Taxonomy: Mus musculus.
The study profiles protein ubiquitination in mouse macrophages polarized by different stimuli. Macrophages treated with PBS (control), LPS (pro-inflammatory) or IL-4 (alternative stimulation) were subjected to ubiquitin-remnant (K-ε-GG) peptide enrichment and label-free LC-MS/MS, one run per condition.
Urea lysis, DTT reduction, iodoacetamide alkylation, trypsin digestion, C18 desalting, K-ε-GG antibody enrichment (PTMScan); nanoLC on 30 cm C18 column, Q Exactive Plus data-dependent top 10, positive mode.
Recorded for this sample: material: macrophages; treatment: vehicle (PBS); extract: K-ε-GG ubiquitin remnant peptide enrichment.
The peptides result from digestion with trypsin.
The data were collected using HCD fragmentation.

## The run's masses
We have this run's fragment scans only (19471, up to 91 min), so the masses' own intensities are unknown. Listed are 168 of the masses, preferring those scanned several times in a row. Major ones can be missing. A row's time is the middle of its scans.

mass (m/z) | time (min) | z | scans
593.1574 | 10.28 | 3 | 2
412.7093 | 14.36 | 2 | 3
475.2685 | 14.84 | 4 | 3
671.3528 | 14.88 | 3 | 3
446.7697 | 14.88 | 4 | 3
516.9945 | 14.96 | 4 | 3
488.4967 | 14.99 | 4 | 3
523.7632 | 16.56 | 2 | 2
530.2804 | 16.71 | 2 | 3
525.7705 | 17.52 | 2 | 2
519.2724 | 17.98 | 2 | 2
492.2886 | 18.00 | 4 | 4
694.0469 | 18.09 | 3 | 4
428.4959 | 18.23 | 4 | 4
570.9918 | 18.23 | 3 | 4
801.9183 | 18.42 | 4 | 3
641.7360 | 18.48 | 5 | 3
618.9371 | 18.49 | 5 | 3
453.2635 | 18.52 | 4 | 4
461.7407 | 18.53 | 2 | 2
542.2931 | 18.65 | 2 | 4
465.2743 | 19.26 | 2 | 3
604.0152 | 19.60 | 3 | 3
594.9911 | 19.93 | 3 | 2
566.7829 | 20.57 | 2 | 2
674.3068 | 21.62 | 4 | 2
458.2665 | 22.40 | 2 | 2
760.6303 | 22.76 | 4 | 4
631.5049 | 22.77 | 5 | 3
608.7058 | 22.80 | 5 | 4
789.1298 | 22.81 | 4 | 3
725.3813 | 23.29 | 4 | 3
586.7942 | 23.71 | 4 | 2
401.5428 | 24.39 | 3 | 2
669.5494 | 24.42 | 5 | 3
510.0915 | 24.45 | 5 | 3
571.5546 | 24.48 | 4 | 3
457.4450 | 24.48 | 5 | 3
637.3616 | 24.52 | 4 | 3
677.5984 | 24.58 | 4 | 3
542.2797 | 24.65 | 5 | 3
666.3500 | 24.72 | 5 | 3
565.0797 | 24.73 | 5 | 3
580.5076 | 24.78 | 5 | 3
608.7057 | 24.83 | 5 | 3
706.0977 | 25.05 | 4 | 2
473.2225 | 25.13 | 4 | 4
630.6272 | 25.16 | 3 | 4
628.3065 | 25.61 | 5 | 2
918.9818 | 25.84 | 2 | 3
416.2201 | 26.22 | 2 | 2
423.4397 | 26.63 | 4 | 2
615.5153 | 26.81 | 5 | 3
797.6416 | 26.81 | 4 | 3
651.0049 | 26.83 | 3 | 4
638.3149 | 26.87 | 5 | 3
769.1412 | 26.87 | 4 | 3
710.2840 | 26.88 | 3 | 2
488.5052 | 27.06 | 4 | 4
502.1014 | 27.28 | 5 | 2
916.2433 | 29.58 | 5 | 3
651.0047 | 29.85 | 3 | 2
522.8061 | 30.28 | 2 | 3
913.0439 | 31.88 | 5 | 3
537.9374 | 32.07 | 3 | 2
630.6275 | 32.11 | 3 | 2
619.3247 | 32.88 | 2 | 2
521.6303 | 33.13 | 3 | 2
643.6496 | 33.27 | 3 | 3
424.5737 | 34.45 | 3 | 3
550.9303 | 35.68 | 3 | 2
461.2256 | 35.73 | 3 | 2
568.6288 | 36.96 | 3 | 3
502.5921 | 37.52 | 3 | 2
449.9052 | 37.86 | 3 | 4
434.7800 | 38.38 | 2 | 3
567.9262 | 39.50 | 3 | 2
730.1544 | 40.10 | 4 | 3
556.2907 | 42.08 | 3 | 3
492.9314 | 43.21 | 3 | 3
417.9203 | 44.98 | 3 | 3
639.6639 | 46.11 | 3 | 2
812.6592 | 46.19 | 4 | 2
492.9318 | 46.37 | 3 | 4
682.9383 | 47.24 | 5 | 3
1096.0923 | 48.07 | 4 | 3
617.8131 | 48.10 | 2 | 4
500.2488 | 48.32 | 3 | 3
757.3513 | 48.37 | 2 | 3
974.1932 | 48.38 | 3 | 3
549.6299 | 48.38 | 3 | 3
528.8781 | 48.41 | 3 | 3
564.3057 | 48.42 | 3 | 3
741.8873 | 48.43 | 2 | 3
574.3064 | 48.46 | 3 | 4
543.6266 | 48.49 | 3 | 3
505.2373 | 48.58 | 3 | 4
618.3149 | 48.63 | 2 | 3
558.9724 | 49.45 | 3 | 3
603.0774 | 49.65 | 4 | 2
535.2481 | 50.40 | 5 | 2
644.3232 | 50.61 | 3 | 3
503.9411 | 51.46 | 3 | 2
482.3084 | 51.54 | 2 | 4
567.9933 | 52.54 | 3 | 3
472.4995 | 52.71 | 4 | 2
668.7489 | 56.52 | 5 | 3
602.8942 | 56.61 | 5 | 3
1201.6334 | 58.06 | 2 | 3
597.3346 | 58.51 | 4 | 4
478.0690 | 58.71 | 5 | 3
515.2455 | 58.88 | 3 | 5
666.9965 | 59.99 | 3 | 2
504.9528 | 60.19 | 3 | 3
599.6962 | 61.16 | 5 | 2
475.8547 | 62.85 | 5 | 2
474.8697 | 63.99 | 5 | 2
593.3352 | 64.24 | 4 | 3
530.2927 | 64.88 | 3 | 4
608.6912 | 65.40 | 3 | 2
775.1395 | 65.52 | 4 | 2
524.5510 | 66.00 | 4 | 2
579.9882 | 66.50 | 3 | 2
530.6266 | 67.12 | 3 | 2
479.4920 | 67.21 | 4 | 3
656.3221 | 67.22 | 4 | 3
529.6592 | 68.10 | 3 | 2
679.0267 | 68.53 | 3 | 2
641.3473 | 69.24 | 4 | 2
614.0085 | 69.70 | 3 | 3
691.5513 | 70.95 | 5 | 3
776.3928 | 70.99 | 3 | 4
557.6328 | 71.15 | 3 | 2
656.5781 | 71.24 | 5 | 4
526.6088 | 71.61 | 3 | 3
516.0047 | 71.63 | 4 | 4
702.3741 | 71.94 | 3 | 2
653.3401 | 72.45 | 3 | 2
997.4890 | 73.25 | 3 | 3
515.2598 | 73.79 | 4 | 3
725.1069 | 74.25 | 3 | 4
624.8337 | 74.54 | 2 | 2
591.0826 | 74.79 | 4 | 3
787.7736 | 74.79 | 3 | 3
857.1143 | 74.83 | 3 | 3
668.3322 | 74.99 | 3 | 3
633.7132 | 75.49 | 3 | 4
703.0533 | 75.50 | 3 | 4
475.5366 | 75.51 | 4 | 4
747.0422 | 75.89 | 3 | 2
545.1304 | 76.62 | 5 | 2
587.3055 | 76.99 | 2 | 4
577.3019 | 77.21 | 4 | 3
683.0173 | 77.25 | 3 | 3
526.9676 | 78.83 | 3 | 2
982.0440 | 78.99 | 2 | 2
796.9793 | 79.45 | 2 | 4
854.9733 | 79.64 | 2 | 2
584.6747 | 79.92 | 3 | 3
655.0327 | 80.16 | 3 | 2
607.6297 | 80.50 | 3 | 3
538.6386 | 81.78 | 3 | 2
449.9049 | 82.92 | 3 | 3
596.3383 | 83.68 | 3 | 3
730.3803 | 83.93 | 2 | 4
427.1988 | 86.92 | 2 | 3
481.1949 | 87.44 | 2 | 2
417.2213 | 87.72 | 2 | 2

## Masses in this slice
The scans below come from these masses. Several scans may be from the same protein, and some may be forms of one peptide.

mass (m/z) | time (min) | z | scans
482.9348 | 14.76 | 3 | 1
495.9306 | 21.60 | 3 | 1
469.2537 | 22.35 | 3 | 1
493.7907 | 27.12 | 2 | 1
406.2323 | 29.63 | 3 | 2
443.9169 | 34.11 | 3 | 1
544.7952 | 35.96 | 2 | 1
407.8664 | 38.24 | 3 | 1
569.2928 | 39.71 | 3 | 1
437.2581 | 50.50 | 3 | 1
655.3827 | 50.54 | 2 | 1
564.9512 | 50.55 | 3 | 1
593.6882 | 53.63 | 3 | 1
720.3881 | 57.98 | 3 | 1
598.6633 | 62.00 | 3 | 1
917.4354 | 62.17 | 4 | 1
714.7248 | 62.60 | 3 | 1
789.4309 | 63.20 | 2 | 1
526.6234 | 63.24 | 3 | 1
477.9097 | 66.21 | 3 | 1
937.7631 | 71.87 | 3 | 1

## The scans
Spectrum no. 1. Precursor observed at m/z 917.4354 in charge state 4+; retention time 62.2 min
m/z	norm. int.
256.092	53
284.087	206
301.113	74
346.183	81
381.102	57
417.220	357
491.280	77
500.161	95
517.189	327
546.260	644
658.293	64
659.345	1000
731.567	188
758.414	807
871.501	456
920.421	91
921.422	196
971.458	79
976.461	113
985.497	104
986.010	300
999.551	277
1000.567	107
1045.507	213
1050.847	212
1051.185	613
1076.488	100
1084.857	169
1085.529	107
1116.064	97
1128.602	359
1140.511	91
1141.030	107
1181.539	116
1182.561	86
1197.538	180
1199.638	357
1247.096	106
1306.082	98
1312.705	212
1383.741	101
Fragment ions: y3 +NGR = 346.183, y4 +A = 417.220, y5 +E = 546.260, y6 +L = 659.345, y7 +V = 758.414, y8 +L = 871.501, y9 +Q = 999.551, y10 +E = 1128.602, y11 +A = 1199.638, y12 +L = 1312.705, y13 +A = 1383.741, y17++ = 985.497, y27+++ = 1050.847, b3 +GNE = 301.113, b5 +DT = 517.189, y9-H2O++ = 491.280, b3-NH3 = 284.087, b5-NH3 = 500.161, internal PC(+57.02)SK(+114.04)A = 658.293, y27+++ 13C = 1051.185
Best hit: GNEDTPYEAVHSHPYPC(+57.02)SK(+114.04)ALAEQLVLEANGR
Confidence in the match: 90%

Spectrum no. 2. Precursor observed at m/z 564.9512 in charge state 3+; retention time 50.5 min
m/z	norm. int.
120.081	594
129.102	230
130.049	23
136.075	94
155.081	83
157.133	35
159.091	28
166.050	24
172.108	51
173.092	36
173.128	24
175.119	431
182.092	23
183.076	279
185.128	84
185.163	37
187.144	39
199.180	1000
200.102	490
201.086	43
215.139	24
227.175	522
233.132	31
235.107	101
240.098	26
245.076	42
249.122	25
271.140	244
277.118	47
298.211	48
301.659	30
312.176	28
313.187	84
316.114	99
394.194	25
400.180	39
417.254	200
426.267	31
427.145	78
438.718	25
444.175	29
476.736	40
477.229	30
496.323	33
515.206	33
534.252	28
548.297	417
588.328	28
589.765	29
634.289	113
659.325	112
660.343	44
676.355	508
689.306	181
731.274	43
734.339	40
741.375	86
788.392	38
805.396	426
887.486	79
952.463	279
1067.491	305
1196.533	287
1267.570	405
Fragment ions: y1 +R = 175.119, y2 +K(+114.04) = 417.254, y3 +M = 548.297, y4 +Q = 676.355, y5 +E = 805.396, y6 +F = 952.463, y6++ = 476.736, y7 +D = 1067.491, y7++ = 534.252, y8 +E = 1196.533, y9 +A = 1267.570, y9++ = 634.289, b2 +LL = 227.175, b3 +A = 298.211, b4 +Q = 426.267, b7 +AED = 741.375, y4-NH3 = 659.325, y5-H2O++ = 394.194, y8-H2O++ = 589.765, y10-H2O++ = 689.306, a2 = 199.180, internal LA-CO = 157.133, internal AQ-CO = 172.108, internal AE-CO = 173.092, internal AE-H2O = 183.076, internal LA = 185.128, internal AQ = 200.102, internal AE = 201.086, internal ED = 245.076, internal FE-CO = 249.122, internal AQA = 271.140, internal FE = 277.118, internal LAQ = 313.187, internal AED = 316.114, internal AQAE = 400.180, internal QAED = 444.175, immonium F = 120.081
Best hit: LLAQAEDFEQMK(+114.04)R
Confidence in the match: 99%

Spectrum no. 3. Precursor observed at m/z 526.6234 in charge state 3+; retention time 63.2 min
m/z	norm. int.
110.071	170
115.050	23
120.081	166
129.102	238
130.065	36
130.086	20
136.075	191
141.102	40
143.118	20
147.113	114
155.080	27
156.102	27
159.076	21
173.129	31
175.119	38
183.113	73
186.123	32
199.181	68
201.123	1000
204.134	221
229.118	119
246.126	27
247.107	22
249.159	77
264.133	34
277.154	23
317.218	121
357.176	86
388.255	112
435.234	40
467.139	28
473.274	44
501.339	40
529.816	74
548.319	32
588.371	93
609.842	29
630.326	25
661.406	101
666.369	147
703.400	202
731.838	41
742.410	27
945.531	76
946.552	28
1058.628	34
Fragment ions: y1 +K = 147.113, y2 +G = 204.134, y3 +L = 317.218, y4 +A = 388.255, y5 +L = 501.339, y6 +S = 588.371, y7 +D = 703.400, y8 +K(+114.04) = 945.531, y8++ = 473.274, y9 +L = 1058.628, y9++ = 529.816, b2 +DI = 229.118, b3 +Q = 357.176, y1-H2O = 129.102, y1-NH3 = 130.086, y2-H2O = 186.123, y11-H2O++ = 666.369, a2 = 201.123, internal YL-CO = 249.159, internal YL = 277.154, immonium Y = 136.075
Best hit: DIQYLK(+114.04)DSLALGK
Confidence in the match: 99%

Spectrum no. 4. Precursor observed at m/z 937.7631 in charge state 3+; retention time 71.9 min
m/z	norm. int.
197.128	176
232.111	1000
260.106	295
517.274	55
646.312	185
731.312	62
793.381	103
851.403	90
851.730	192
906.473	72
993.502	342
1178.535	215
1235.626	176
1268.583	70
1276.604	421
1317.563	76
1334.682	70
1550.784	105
Fragment ions: y4 = 517.274, y5 +E = 646.312, y6 +F = 793.381, y7 +L = 906.473, y8 +S = 993.502, y9 +K(+114.04) = 1235.626, y10 +V = 1334.682, y12 +SE = 1550.784, y19++ = 1178.535, y21++ +PV = 1276.604, y21+++ = 851.403, b2 +C(+57.02)V = 260.106, a2 = 232.111, internal VP = 197.128, y21+++ 13C = 851.730
Best hit: C(+57.02)VPVVC(+57.02)DSSQESEVK(+114.04)SLFEQVDR
Confidence in the match: 90%

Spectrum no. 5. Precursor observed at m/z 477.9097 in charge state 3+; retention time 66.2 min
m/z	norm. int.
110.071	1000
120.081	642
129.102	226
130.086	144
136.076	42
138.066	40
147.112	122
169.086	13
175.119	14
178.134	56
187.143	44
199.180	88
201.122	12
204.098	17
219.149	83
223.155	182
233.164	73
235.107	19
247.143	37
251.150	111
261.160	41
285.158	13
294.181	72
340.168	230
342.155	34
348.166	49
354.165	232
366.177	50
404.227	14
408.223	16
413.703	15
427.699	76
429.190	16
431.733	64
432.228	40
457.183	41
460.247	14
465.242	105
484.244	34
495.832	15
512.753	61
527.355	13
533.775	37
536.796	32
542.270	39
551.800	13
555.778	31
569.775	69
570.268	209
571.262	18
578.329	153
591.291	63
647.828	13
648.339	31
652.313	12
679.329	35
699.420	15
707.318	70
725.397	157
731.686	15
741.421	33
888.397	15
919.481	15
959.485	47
Fragment ions: y1 +K = 147.112, y2 +F = 294.181, y3 +N = 408.223, y4 +G = 465.242, y5 +L = 578.329, y6 +F = 725.397, y7++ +H = 431.733, y8 +G = 919.481, y8++ = 460.247, y9++ +F = 533.775, y10++ +D = 591.291, y11++ +I = 647.828, b2 +HI = 251.150, b3 +D = 366.177, b5 +FG = 570.268, b6 +H = 707.318, b6++ = 354.165, b7++ +F = 427.699, b8++ +L = 484.244, b9++ +G = 512.753, b10++ +N = 569.775, y1-H2O = 129.102, y1-NH3 = 130.086, b3-H2O = 348.166, a2 = 223.155, a5 = 542.270, a6 = 679.329, internal FL-CO = 233.164, internal FL = 261.160, internal LGN = 285.158, internal FGH = 342.155, internal DFGH = 457.183, immonium H = 110.071, immonium F = 120.081
Best hit: HIDFGHFLGNFK
Confidence in the match: 99%

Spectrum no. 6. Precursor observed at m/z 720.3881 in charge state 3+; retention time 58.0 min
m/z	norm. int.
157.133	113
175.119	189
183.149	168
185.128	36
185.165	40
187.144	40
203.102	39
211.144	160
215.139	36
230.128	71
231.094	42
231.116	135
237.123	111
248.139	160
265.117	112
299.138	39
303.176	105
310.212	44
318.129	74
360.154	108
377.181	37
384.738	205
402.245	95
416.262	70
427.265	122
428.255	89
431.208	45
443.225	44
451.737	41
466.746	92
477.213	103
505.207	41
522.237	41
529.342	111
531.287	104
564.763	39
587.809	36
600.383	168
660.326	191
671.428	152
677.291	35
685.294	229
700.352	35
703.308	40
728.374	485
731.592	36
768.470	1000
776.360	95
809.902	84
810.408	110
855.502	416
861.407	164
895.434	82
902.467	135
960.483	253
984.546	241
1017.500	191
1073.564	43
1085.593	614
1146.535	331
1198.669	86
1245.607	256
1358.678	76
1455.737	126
Fragment ions: y1 +R = 175.119, y3 +QL = 416.262, y4 +L = 529.342, y5 +A = 600.383, y7 +PA = 768.470, y7++ = 384.738, y8 +S = 855.502, y8++ = 428.255, y9 +E = 984.546, y10 +T = 1085.593, y11 +I = 1198.669, b2 +AL = 185.128, b3 +K(+114.04) = 427.265, b7 = 861.407, b7++ = 431.208, b8 +V = 960.483, b9 +I = 1073.564, b10++ +T = 587.809, a2 = 157.133, internal IT-CO = 187.144, internal IT = 215.139, internal TES = 318.129, internal K(+114.04)EA = 443.225
Best hit: ALK(+114.04)EASM(+15.99)VITESPAALQLR at M+1
Confidence in the match: 98%

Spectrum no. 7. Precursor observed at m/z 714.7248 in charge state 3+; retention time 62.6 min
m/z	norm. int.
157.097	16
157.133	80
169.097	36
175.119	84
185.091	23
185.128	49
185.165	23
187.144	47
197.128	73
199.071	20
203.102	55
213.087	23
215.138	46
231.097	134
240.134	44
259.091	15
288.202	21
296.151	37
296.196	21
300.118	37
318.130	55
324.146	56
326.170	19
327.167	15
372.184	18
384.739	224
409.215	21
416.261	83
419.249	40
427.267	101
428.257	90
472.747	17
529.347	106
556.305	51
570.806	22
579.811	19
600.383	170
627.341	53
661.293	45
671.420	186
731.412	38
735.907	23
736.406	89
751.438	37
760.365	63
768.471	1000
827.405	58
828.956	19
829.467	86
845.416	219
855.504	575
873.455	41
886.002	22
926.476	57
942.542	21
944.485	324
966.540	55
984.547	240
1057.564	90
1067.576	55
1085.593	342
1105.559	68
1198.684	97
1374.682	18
Fragment ions: y1 +R = 175.119, y2 +L = 288.202, y3 +Q = 416.261, y4 +L = 529.347, y5 +A = 600.383, y6 +A = 671.420, y7 +P = 768.471, y7++ = 384.739, y8 +S = 855.504, y8++ = 428.257, y9 +E = 984.547, y10 +T = 1085.593, y11 +I = 1198.684, b2 +AL = 185.128, b3 +K(+114.04) = 427.267, b4 +E = 556.305, b5 +A = 627.341, b7 +SM = 845.416, b8 +V = 944.485, b8++ = 472.747, b9 +I = 1057.564, b10++ +T = 579.811, b12 +ES = 1374.682, y7-NH3 = 751.438, y8-H2O++ = 419.249, y9-H2O = 966.540, y10-H2O = 1067.576, b7-H2O = 827.405, b8-H2O = 926.476, b10-H2O++ = 570.806, a2 = 157.133, internal SP-CO = 157.097, internal PA = 169.097, internal SP = 185.091, internal IT-CO = 187.144, internal IT-H2O = 197.128, internal TE-CO = 203.102, internal TE-H2O = 213.087, internal IT = 215.138, internal TE = 231.097, internal PAA = 240.134, internal TES-H2O = 300.118, internal TES = 318.130, internal SPAA = 327.167, internal K(+114.04)E = 372.184
Best hit: ALK(+114.04)EASMVITESPAALQLR
Confidence in the match: 99%

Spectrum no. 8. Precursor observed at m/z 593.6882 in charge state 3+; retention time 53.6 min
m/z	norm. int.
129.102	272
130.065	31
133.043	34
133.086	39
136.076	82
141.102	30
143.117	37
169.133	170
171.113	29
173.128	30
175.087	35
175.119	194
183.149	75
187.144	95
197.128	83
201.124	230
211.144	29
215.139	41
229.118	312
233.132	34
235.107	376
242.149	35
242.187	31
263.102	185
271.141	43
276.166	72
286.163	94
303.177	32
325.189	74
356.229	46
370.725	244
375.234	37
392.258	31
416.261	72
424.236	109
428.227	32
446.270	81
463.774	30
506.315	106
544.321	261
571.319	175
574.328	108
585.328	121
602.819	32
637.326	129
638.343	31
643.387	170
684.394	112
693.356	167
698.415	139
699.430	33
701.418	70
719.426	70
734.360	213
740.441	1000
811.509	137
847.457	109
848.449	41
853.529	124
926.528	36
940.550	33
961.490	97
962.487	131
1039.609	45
Fragment ions: y1 +R = 175.119, y2 +Q = 303.177, y3 +L = 416.261, y4 +Q = 544.321, y5 +V = 643.387, y6 +P = 740.441, y6++ = 370.725, y7 +L = 853.529, y11++ = 719.426, b2 +VE = 229.118, b5 +IKD = 585.328, b6 +V = 684.394, b7 +K(+114.04) = 926.528, b7++ = 463.774, b8 +L = 1039.609, a2 = 201.124, internal PV-CO = 169.133, internal LP-CO = 183.149, internal PV = 197.128, internal LP = 211.144, internal QL = 242.149, internal IK = 242.187, internal PVQ = 325.189, internal K(+114.04)L = 356.229
Best hit: VEIKDVK(+114.04)LPVQLQR
Confidence in the match: 99%

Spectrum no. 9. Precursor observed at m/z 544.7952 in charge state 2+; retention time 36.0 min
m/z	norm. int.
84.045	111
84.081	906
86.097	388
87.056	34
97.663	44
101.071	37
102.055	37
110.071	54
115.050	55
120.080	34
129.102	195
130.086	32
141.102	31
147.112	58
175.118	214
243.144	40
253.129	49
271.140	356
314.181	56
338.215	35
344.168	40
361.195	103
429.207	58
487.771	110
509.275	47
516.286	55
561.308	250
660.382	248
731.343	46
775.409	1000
Fragment ions: y1 +R = 175.118, y2 +W = 361.195, y4 +TV = 561.308, y5 +V = 660.382, y6 +D = 775.409, y7++ +K(+114.04) = 509.275, b2 +AK(+114.04) = 314.181, b3 +D = 429.207, y2-NH3 = 344.168
Best hit: AK(+114.04)DVTVWR
Confidence in the match: 95%

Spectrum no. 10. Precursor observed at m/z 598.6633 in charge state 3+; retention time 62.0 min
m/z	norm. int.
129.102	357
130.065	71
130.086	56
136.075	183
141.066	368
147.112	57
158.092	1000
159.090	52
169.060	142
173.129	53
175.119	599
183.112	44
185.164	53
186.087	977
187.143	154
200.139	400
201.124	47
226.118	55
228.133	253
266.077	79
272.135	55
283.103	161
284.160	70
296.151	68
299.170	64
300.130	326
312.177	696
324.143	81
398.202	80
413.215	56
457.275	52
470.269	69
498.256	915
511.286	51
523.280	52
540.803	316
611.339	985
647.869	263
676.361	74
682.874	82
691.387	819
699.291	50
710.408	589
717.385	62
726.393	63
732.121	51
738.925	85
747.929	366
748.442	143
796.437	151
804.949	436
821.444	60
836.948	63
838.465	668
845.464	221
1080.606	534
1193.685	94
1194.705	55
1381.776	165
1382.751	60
Fragment ions: y1 +R = 175.119, y2 +H = 312.177, y3 +W = 498.256, y4 +L = 611.339, y5 +V = 710.408, y6 +Q = 838.465, y7 +K(+114.04) = 1080.606, y7++ = 540.803, y8 +I = 1193.685, y9++ +T = 647.869, y10 +S = 1381.776, y10++ = 691.387, y11++ +L = 747.929, y12++ +N = 804.949, b2 +NA = 186.087, b3 +N = 300.130, b4 +L = 413.215, y6-NH3 = 821.444, y10-NH3++ = 682.874, y11-H2O++ = 738.925, y12-NH3++ = 796.437, b2-NH3 = 169.060, b3-NH3 = 283.103, a2 = 158.092, a3 = 272.135, internal LS-CO = 173.129, internal LS-H2O = 183.112, internal NL-CO = 200.139, internal LS = 201.124, internal NL = 228.133, internal WH-CO = 296.151, internal ANL = 299.170, internal WH = 324.143, internal TIK(+114.04) = 457.275, internal K(+114.04)QV = 470.269, immonium W = 159.090
Best hit: NANLSTIK(+114.04)QVLWHR
Confidence in the match: 99%

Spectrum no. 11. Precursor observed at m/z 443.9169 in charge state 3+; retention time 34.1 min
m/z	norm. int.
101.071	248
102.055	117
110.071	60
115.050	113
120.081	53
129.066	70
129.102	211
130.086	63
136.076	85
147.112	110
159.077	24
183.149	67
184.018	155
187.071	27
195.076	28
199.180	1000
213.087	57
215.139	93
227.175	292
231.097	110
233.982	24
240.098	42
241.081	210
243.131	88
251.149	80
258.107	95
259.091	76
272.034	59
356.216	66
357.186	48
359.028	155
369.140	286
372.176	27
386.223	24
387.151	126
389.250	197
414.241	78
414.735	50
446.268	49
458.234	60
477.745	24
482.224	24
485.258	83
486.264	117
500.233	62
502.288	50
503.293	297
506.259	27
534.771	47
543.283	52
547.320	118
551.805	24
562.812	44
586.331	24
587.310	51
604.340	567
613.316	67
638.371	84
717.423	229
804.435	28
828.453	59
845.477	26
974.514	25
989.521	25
Fragment ions: y1 +K = 147.112, y2 +K(+114.04) = 389.250, y3 +N = 503.293, y4 +T = 604.340, y5 +L = 717.423, y6 +Q = 845.477, y7 +E = 974.514, b2 +LI = 227.175, b3 +E = 356.216, b4 +E = 485.258, b5 +Q = 613.316, y1-H2O = 129.102, y1-NH3 = 130.086, y3-NH3 = 486.264, y4-H2O = 586.331, y4-NH3 = 587.310, y6-NH3 = 828.453, y6-H2O++ = 414.241, y6-NH3++ = 414.735, y8-H2O++ = 543.283, a2 = 199.180, internal LT = 215.139, internal EE-CO = 231.097, internal EQ-H2O = 240.098, internal EE-H2O = 241.081, internal IE = 243.131, internal EQ = 258.107, internal EE = 259.091, internal NK(+114.04) = 357.186, internal EEQ-H2O = 369.140, internal IEE = 372.176, internal EEQ = 387.151, internal TNK(+114.04) = 458.234, internal IEEQ = 500.233, immonium Q = 101.071, immonium E = 102.055
Best hit: LIEEQLTNK(+114.04)K
Confidence in the match: 99%

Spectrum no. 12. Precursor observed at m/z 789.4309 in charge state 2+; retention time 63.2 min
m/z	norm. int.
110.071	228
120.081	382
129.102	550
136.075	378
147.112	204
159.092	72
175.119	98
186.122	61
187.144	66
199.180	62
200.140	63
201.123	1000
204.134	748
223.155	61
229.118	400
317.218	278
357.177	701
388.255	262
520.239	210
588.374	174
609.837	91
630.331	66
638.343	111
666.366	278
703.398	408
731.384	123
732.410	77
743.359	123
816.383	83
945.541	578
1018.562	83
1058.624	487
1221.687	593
Same neutral mass as scan 3, in a different charge state and at about the same time. Recurring here: scan 3's y1, y2, y3, y4, y6, y7, y8 and y9.
Fragment ions: y1 +K = 147.112, y2 +G = 204.134, y3 +L = 317.218, y4 +A = 388.255, y6 +SL = 588.374, y7 +D = 703.398, y8 +K(+114.04) = 945.541, y9 +L = 1058.624, y10 +Y = 1221.687, b2 +DI = 229.118, b3 +Q = 357.177, b4 +Y = 520.239, y1-H2O = 129.102, y2-H2O = 186.122, y11-H2O++ = 666.366, a2 = 201.123, immonium Y = 136.075
Best hit: DIQYLK(+114.04)DSLALGK
Confidence in the match: 99%

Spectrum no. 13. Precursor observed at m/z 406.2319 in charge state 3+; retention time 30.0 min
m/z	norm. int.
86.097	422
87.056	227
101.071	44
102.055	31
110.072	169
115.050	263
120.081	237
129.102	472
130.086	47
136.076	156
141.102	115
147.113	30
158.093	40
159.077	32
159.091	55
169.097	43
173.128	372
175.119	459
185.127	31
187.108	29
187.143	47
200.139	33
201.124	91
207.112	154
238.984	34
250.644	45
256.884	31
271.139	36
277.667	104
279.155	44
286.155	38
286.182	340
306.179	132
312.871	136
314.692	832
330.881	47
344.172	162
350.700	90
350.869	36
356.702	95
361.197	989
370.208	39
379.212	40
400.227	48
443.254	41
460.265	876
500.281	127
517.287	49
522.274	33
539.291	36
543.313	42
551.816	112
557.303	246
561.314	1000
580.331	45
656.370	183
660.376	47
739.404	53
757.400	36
Compared with scan 9, the neutral mass is about 128.10 Da heavier. Recurring here: scan 9's y1, y2, y4 and y5. Shifted by that mass: scan 9's b3 to 557.303 (b4 here).
Fragment ions: y1 +R = 175.119, y2 +W = 361.197, y3 +V = 460.265, y4 +T = 561.314, y5 +V = 660.376, b2 +KA = 200.139, b4 +K(+114.04)D = 557.303, b4++ = 279.155, b5 +V = 656.370, b6++ +T = 379.212, y1-NH3 = 158.093, y2-NH3 = 344.172, y6-H2O = 757.400, b4-H2O = 539.291, b6-H2O = 739.404, b6-H2O++ = 370.208, p-H2O+++ = 400.227, internal VT-CO = 173.128, internal VT = 201.124, internal VW = 286.155, immonium W = 159.091
Best hit: KAK(+114.04)DVTVWR
Confidence in the match: 98%

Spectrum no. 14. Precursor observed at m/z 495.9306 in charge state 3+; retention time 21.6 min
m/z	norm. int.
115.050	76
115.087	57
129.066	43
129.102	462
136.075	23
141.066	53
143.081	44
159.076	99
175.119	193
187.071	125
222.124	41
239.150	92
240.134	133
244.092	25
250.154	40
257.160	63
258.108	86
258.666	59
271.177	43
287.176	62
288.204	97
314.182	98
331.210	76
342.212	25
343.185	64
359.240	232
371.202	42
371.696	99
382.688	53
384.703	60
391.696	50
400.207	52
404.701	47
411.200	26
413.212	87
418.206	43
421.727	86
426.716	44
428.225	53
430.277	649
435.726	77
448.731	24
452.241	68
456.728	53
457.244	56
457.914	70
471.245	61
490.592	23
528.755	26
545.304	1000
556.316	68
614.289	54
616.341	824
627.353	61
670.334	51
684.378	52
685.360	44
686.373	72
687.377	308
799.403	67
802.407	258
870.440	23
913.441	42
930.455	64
Fragment ions: y1 +R = 175.119, y2 +L = 288.204, y3 +A = 359.240, y4 +A = 430.277, y5 +D = 545.304, y6 +A = 616.341, y7 +A = 687.377, y8 +D = 802.407, y9 +Q = 930.455, b2 +KQ = 257.160, b3 +G = 314.182, b4 +K(+114.04) = 556.316, b5 +Q = 684.378, b6 +D = 799.403, b6++ = 400.207, b7 +A = 870.440, b7++ = 435.726, b8++ +A = 471.245, b9++ +D = 528.755, y2-NH3 = 271.177, y3-NH3 = 342.212, y9-NH3 = 913.441, y9-H2O++ = 456.728, y12-H2O++ = 670.334, b2-H2O = 239.150, b2-NH3 = 240.134, b6-NH3++ = 391.696, b7-H2O++ = 426.716, internal AA-CO = 115.087, internal AA = 143.081, internal DA-CO = 159.076, internal DA = 187.071, internal QD = 244.092, internal DAA = 258.108, internal K(+114.04)Q = 371.202, internal QGK(+114.04) = 428.225
Best hit: KQGK(+114.04)QDAADAALR
Confidence in the match: 99%

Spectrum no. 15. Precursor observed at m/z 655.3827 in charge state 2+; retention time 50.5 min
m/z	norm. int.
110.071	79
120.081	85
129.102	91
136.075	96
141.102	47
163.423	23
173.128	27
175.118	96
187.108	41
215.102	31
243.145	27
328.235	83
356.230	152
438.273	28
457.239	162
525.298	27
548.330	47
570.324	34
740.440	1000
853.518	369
Relative to scan 8, this peptide measures about 469.29 Da lighter. The peaks in common include scan 8's y1, y6 and y7. Shifted by that mass: that scan's b6 to 215.102 (b2 here), b7 to 457.239 (b3 here), b8 to 570.324 (b4 here).
Fragment ions: y1 +R = 175.118, y6 = 740.440, y7 +L = 853.518, y8++ +K(+114.04) = 548.330, b2 +DV = 215.102, b3 +K(+114.04) = 457.239, b4 +L = 570.324, a2 = 187.108, internal K(+114.04)L-CO = 328.235, internal K(+114.04)L = 356.230, internal LPVQ = 438.273
Best hit: DVK(+114.04)LPVQLQR
Confidence in the match: 90%

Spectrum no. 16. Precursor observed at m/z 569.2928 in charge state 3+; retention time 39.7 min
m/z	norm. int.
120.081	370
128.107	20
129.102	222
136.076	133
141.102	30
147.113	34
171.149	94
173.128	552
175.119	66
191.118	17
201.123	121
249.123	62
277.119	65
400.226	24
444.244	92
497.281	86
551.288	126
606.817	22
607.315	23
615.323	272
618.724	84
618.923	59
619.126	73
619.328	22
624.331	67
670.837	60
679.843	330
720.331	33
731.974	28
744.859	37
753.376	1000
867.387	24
Fragment ions: y1 +R = 175.119, y6++ = 444.244, y8++ +VD = 551.288, y9++ +Q = 615.323, y10++ +E = 679.843, y11++ +F = 753.376, b2 +SL = 201.123, y10-H2O++ = 670.837, y11-NH3++ = 744.859, a2 = 173.128, internal FE-CO = 249.123, internal FE = 277.119, immonium F = 120.081
Best hit: SLFEQVDREQK(+114.04)GR
Confidence in the match: 99%

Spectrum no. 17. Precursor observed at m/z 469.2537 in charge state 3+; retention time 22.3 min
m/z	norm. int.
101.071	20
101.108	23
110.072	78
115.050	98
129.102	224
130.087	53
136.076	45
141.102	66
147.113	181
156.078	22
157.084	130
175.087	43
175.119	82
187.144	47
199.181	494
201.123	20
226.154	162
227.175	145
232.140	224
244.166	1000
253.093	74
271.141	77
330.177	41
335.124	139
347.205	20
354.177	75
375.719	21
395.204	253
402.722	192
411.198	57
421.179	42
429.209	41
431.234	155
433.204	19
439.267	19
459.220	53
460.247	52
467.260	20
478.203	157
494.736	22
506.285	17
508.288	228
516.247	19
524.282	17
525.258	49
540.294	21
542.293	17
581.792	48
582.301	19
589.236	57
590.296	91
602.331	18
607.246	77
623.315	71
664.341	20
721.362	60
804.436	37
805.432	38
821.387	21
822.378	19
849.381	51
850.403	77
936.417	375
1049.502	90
Fragment ions: y1 +K = 147.113, y2 +P = 244.166, y6 = 664.341, y7 +G = 721.362, y8 +E = 850.403, y10++ +SK(+114.04) = 590.296, b2 +LL = 227.175, b9++ = 524.282, b10++ +D = 581.792, y1-H2O = 129.102, y1-NH3 = 130.087, y2-H2O = 226.154, a2 = 199.181, internal K(+114.04)EG-H2O = 411.198, internal PAHD = 421.179, internal K(+114.04)EG = 429.209, internal SK(+114.04)E = 459.220, immonium K = 101.108, immonium H = 110.072
Best hit: LLSK(+114.04)EGPAHDPK
Confidence in the match: 99%

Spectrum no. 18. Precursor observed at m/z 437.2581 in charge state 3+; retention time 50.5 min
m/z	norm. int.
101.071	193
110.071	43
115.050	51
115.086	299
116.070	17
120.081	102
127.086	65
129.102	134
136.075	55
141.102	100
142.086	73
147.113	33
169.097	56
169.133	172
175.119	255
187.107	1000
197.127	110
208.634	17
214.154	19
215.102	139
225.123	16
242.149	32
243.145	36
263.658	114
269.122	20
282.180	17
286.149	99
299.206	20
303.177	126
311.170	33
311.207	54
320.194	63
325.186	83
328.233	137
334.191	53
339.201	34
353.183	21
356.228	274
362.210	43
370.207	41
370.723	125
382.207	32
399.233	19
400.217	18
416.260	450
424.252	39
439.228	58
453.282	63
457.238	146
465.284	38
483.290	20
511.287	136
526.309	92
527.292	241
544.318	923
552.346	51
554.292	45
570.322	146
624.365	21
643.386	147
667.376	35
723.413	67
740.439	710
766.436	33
Same neutral mass as scan 15, at another charge and at about the same time. Recurring here: scan 15's b2, b3, b4, y1 and y6.
Fragment ions: y1 +R = 175.119, y2 +Q = 303.177, y3 +L = 416.260, y3++ = 208.634, y4 +Q = 544.318, y5 +V = 643.386, y6 +P = 740.439, y6++ = 370.723, b2 +DV = 215.102, b3 +K(+114.04) = 457.238, b4 +L = 570.322, b5 +P = 667.376, b5++ = 334.191, b6 +V = 766.436, y2-NH3 = 286.149, y3-NH3 = 399.233, y4-H2O = 526.309, y4-NH3 = 527.292, y6-NH3 = 723.413, y6-NH3++ = 362.210, b3-H2O = 439.228, b5-H2O++ = 325.186, a2 = 187.107, internal PV-CO = 169.133, internal PV = 197.127, internal QL-CO = 214.154, internal QL = 242.149, internal K(+114.04)L-CO = 328.233, internal K(+114.04)L = 356.228, internal QLQ = 370.207, internal K(+114.04)LP = 453.282, internal VK(+114.04)LP = 552.346, immonium Q = 101.071
Best hit: DVK(+114.04)LPVQLQR
Confidence in the match: 99%

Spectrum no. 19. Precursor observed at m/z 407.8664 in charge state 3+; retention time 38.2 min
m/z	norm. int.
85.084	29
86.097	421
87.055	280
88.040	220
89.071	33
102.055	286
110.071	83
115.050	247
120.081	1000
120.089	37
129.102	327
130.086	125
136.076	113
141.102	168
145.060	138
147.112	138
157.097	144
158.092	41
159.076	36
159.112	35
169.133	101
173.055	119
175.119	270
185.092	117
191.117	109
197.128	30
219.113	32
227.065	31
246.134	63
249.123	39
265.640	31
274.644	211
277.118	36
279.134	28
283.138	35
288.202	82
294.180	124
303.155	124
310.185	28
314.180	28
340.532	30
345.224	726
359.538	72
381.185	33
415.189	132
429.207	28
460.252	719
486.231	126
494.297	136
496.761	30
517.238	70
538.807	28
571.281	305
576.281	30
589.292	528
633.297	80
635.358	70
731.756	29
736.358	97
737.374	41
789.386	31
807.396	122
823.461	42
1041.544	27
Fragment ions: y1 +R = 175.119, y2 +L = 288.202, y3 +G = 345.224, y4 +D = 460.252, y5 +E = 589.292, y6 +F = 736.358, y7 +A = 807.396, b2 +DG = 173.055, b3 +K(+114.04) = 415.189, b4 +A = 486.231, b5 +F = 633.297, y1-NH3 = 158.092, y5-H2O = 571.281, y7-H2O = 789.386, a1 = 88.040, a2 = 145.060, internal AF-CO = 191.117, internal AF = 219.113, internal FE-CO = 249.123, internal FE = 277.118, internal K(+114.04)A = 314.180, immonium L/I = 86.097, immonium E = 102.055, immonium F = 120.081
Best hit: DGK(+114.04)AFEDGLR
Confidence in the match: 99%

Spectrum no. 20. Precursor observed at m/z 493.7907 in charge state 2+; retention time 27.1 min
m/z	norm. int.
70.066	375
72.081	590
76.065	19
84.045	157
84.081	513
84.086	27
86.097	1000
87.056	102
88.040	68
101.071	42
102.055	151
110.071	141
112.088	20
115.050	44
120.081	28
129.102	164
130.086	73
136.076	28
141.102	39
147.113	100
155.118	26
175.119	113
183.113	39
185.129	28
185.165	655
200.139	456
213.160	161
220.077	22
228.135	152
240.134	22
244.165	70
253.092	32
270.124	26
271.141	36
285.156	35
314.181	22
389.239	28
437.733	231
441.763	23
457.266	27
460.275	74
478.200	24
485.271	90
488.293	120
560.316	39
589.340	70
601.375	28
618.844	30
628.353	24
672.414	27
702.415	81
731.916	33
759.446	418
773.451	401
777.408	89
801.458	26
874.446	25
Fragment ions: y1 +R = 175.119, y3 +K(+114.04)A = 488.293, y4 +T = 589.340, y6 +GL = 759.446, b2 +NI = 228.135, b3 +G = 285.156, a1 = 87.056, a2 = 200.139, p-NH3++ = 485.271, immonium L/I = 86.097, immonium R-NH3 = 112.088
Best hit: NIGLTK(+114.04)AR
Confidence in the match: 99%

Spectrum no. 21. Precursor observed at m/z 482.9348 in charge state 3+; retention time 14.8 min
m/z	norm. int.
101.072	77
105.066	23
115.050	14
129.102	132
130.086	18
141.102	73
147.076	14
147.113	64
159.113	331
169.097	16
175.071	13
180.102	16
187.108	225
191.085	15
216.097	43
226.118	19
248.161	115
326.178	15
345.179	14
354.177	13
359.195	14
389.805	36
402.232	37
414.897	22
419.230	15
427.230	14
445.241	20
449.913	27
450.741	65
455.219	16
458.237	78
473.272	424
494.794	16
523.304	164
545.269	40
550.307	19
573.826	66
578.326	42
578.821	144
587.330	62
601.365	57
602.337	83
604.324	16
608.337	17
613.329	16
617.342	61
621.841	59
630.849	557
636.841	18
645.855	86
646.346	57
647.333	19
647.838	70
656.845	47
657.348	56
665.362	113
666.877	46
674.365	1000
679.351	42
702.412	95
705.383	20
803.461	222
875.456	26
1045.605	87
Fragment ions: y1 +K = 147.113, y2 +T = 248.161, y4 +PQ = 473.272, y5 +K = 601.365, y6 +T = 702.412, y7 +T = 803.461, y7++ = 402.232, y8 +K(+114.04) = 1045.605, y8++ = 523.304, y9++ +Q = 587.330, y10++ +S = 630.849, y11++ +S = 674.365, y11+++ = 449.913, b2 +VS = 187.108, y1-H2O = 129.102, y1-NH3 = 130.086, y3-NH3 = 359.195, y3-NH3++ = 180.102, y9-H2O++ = 578.326, y9-NH3++ = 578.821, y10-H2O++ = 621.841, y11-H2O++ = 665.362, b2-H2O = 169.097, a2 = 159.113, internal SS-CO = 147.076, internal SS = 175.071, internal SQ = 216.097, internal PQ = 226.118, internal K(+114.04)TT-H2O = 427.230, internal K(+114.04)TT = 445.241, internal SQK(+114.04) = 458.237, internal SSQK(+114.04) = 545.269, immonium Q = 101.072
Best hit: VSSQK(+114.04)TTKPQTK
Confidence in the match: 99%

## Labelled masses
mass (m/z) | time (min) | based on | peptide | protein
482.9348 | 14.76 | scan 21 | VSSQK(+114.04)TTKPQTK | Pik3cd
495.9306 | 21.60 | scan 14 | KQGK(+114.04)QDAADAALR | Adar
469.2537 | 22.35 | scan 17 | LLSK(+114.04)EGPAHDPK | Adar
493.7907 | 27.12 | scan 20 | NIGLTK(+114.04)AR | Adar
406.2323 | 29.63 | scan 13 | KAK(+114.04)DVTVWR | Stard4
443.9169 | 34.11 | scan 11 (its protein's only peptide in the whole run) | LIEEQLTNK(+114.04)K | Fam193a (rests on one peptide)
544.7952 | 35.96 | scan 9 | AK(+114.04)DVTVWR | Stard4
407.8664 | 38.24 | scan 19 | DGK(+114.04)AFEDGLR | Adar
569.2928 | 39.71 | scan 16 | SLFEQVDREQK(+114.04)GR | Dhrs1
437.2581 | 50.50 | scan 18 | DVK(+114.04)LPVQLQR | Stom
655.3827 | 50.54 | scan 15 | DVK(+114.04)LPVQLQR | Stom
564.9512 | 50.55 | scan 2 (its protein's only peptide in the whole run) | LLAQAEDFEQMK(+114.04)R | Atp6v0d2 (rests on one peptide)
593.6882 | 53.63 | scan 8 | VEIKDVK(+114.04)LPVQLQR | Stom
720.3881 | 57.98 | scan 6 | ALK(+114.04)EASM(+15.99)VITESPAALQLR at M+1 | Stom
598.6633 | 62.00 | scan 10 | NANLSTIK(+114.04)QVLWHR | Pik3cd
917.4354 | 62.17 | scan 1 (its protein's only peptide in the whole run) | GNEDTPYEAVHSHPYPC(+57.02)SK(+114.04)ALAEQLVLEANGR | Hsd3b7 (rests on one peptide)
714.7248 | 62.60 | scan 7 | ALK(+114.04)EASMVITESPAALQLR | Stom
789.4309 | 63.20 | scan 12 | DIQYLK(+114.04)DSLALGK | Pik3cd (or a close relative)
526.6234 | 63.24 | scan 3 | DIQYLK(+114.04)DSLALGK | Pik3cd (or a close relative)
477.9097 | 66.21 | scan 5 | HIDFGHFLGNFK | Pik3cd
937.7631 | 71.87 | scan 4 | C(+57.02)VPVVC(+57.02)DSSQESEVK(+114.04)SLFEQVDR | Dhrs1

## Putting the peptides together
- Scans 3, 5, 10, 12 and 21: 4 peptides of Phosphatidylinositol 4,5-bisphosphate 3-kinase catalytic subunit delta isoform (Pik3cd, O35904). These scans cover residues 39-52, 700-711, 908-919 and 993-1005 of its 1043 residues. 1 of the peptides could also come from a close relative.
- Scans 4 and 16: 2 peptides of Dehydrogenase/reductase SDR family member 1 (Dhrs1, Q99L04). These scans cover residues 58-85 of its 313 residues.
- Scans 6, 7, 8, 15 and 18: 3 peptides of Stomatin (Stom, P54116). These scans cover residues 192-205 and 233-251 of its 284 residues.
- Scans 9 and 13: 2 peptides of StAR-related lipid transfer protein 4 (Stard4, Q80SX0). These scans cover residues 50-58 of its 224 residues.
- Scans 14, 17, 19 and 20: 4 peptides of Double-stranded RNA-specific adenosine deaminase (Adar, Q99MU3). These scans cover residues 274-281, 587-598, 727-739 and 1036-1045 of its 1178 residues.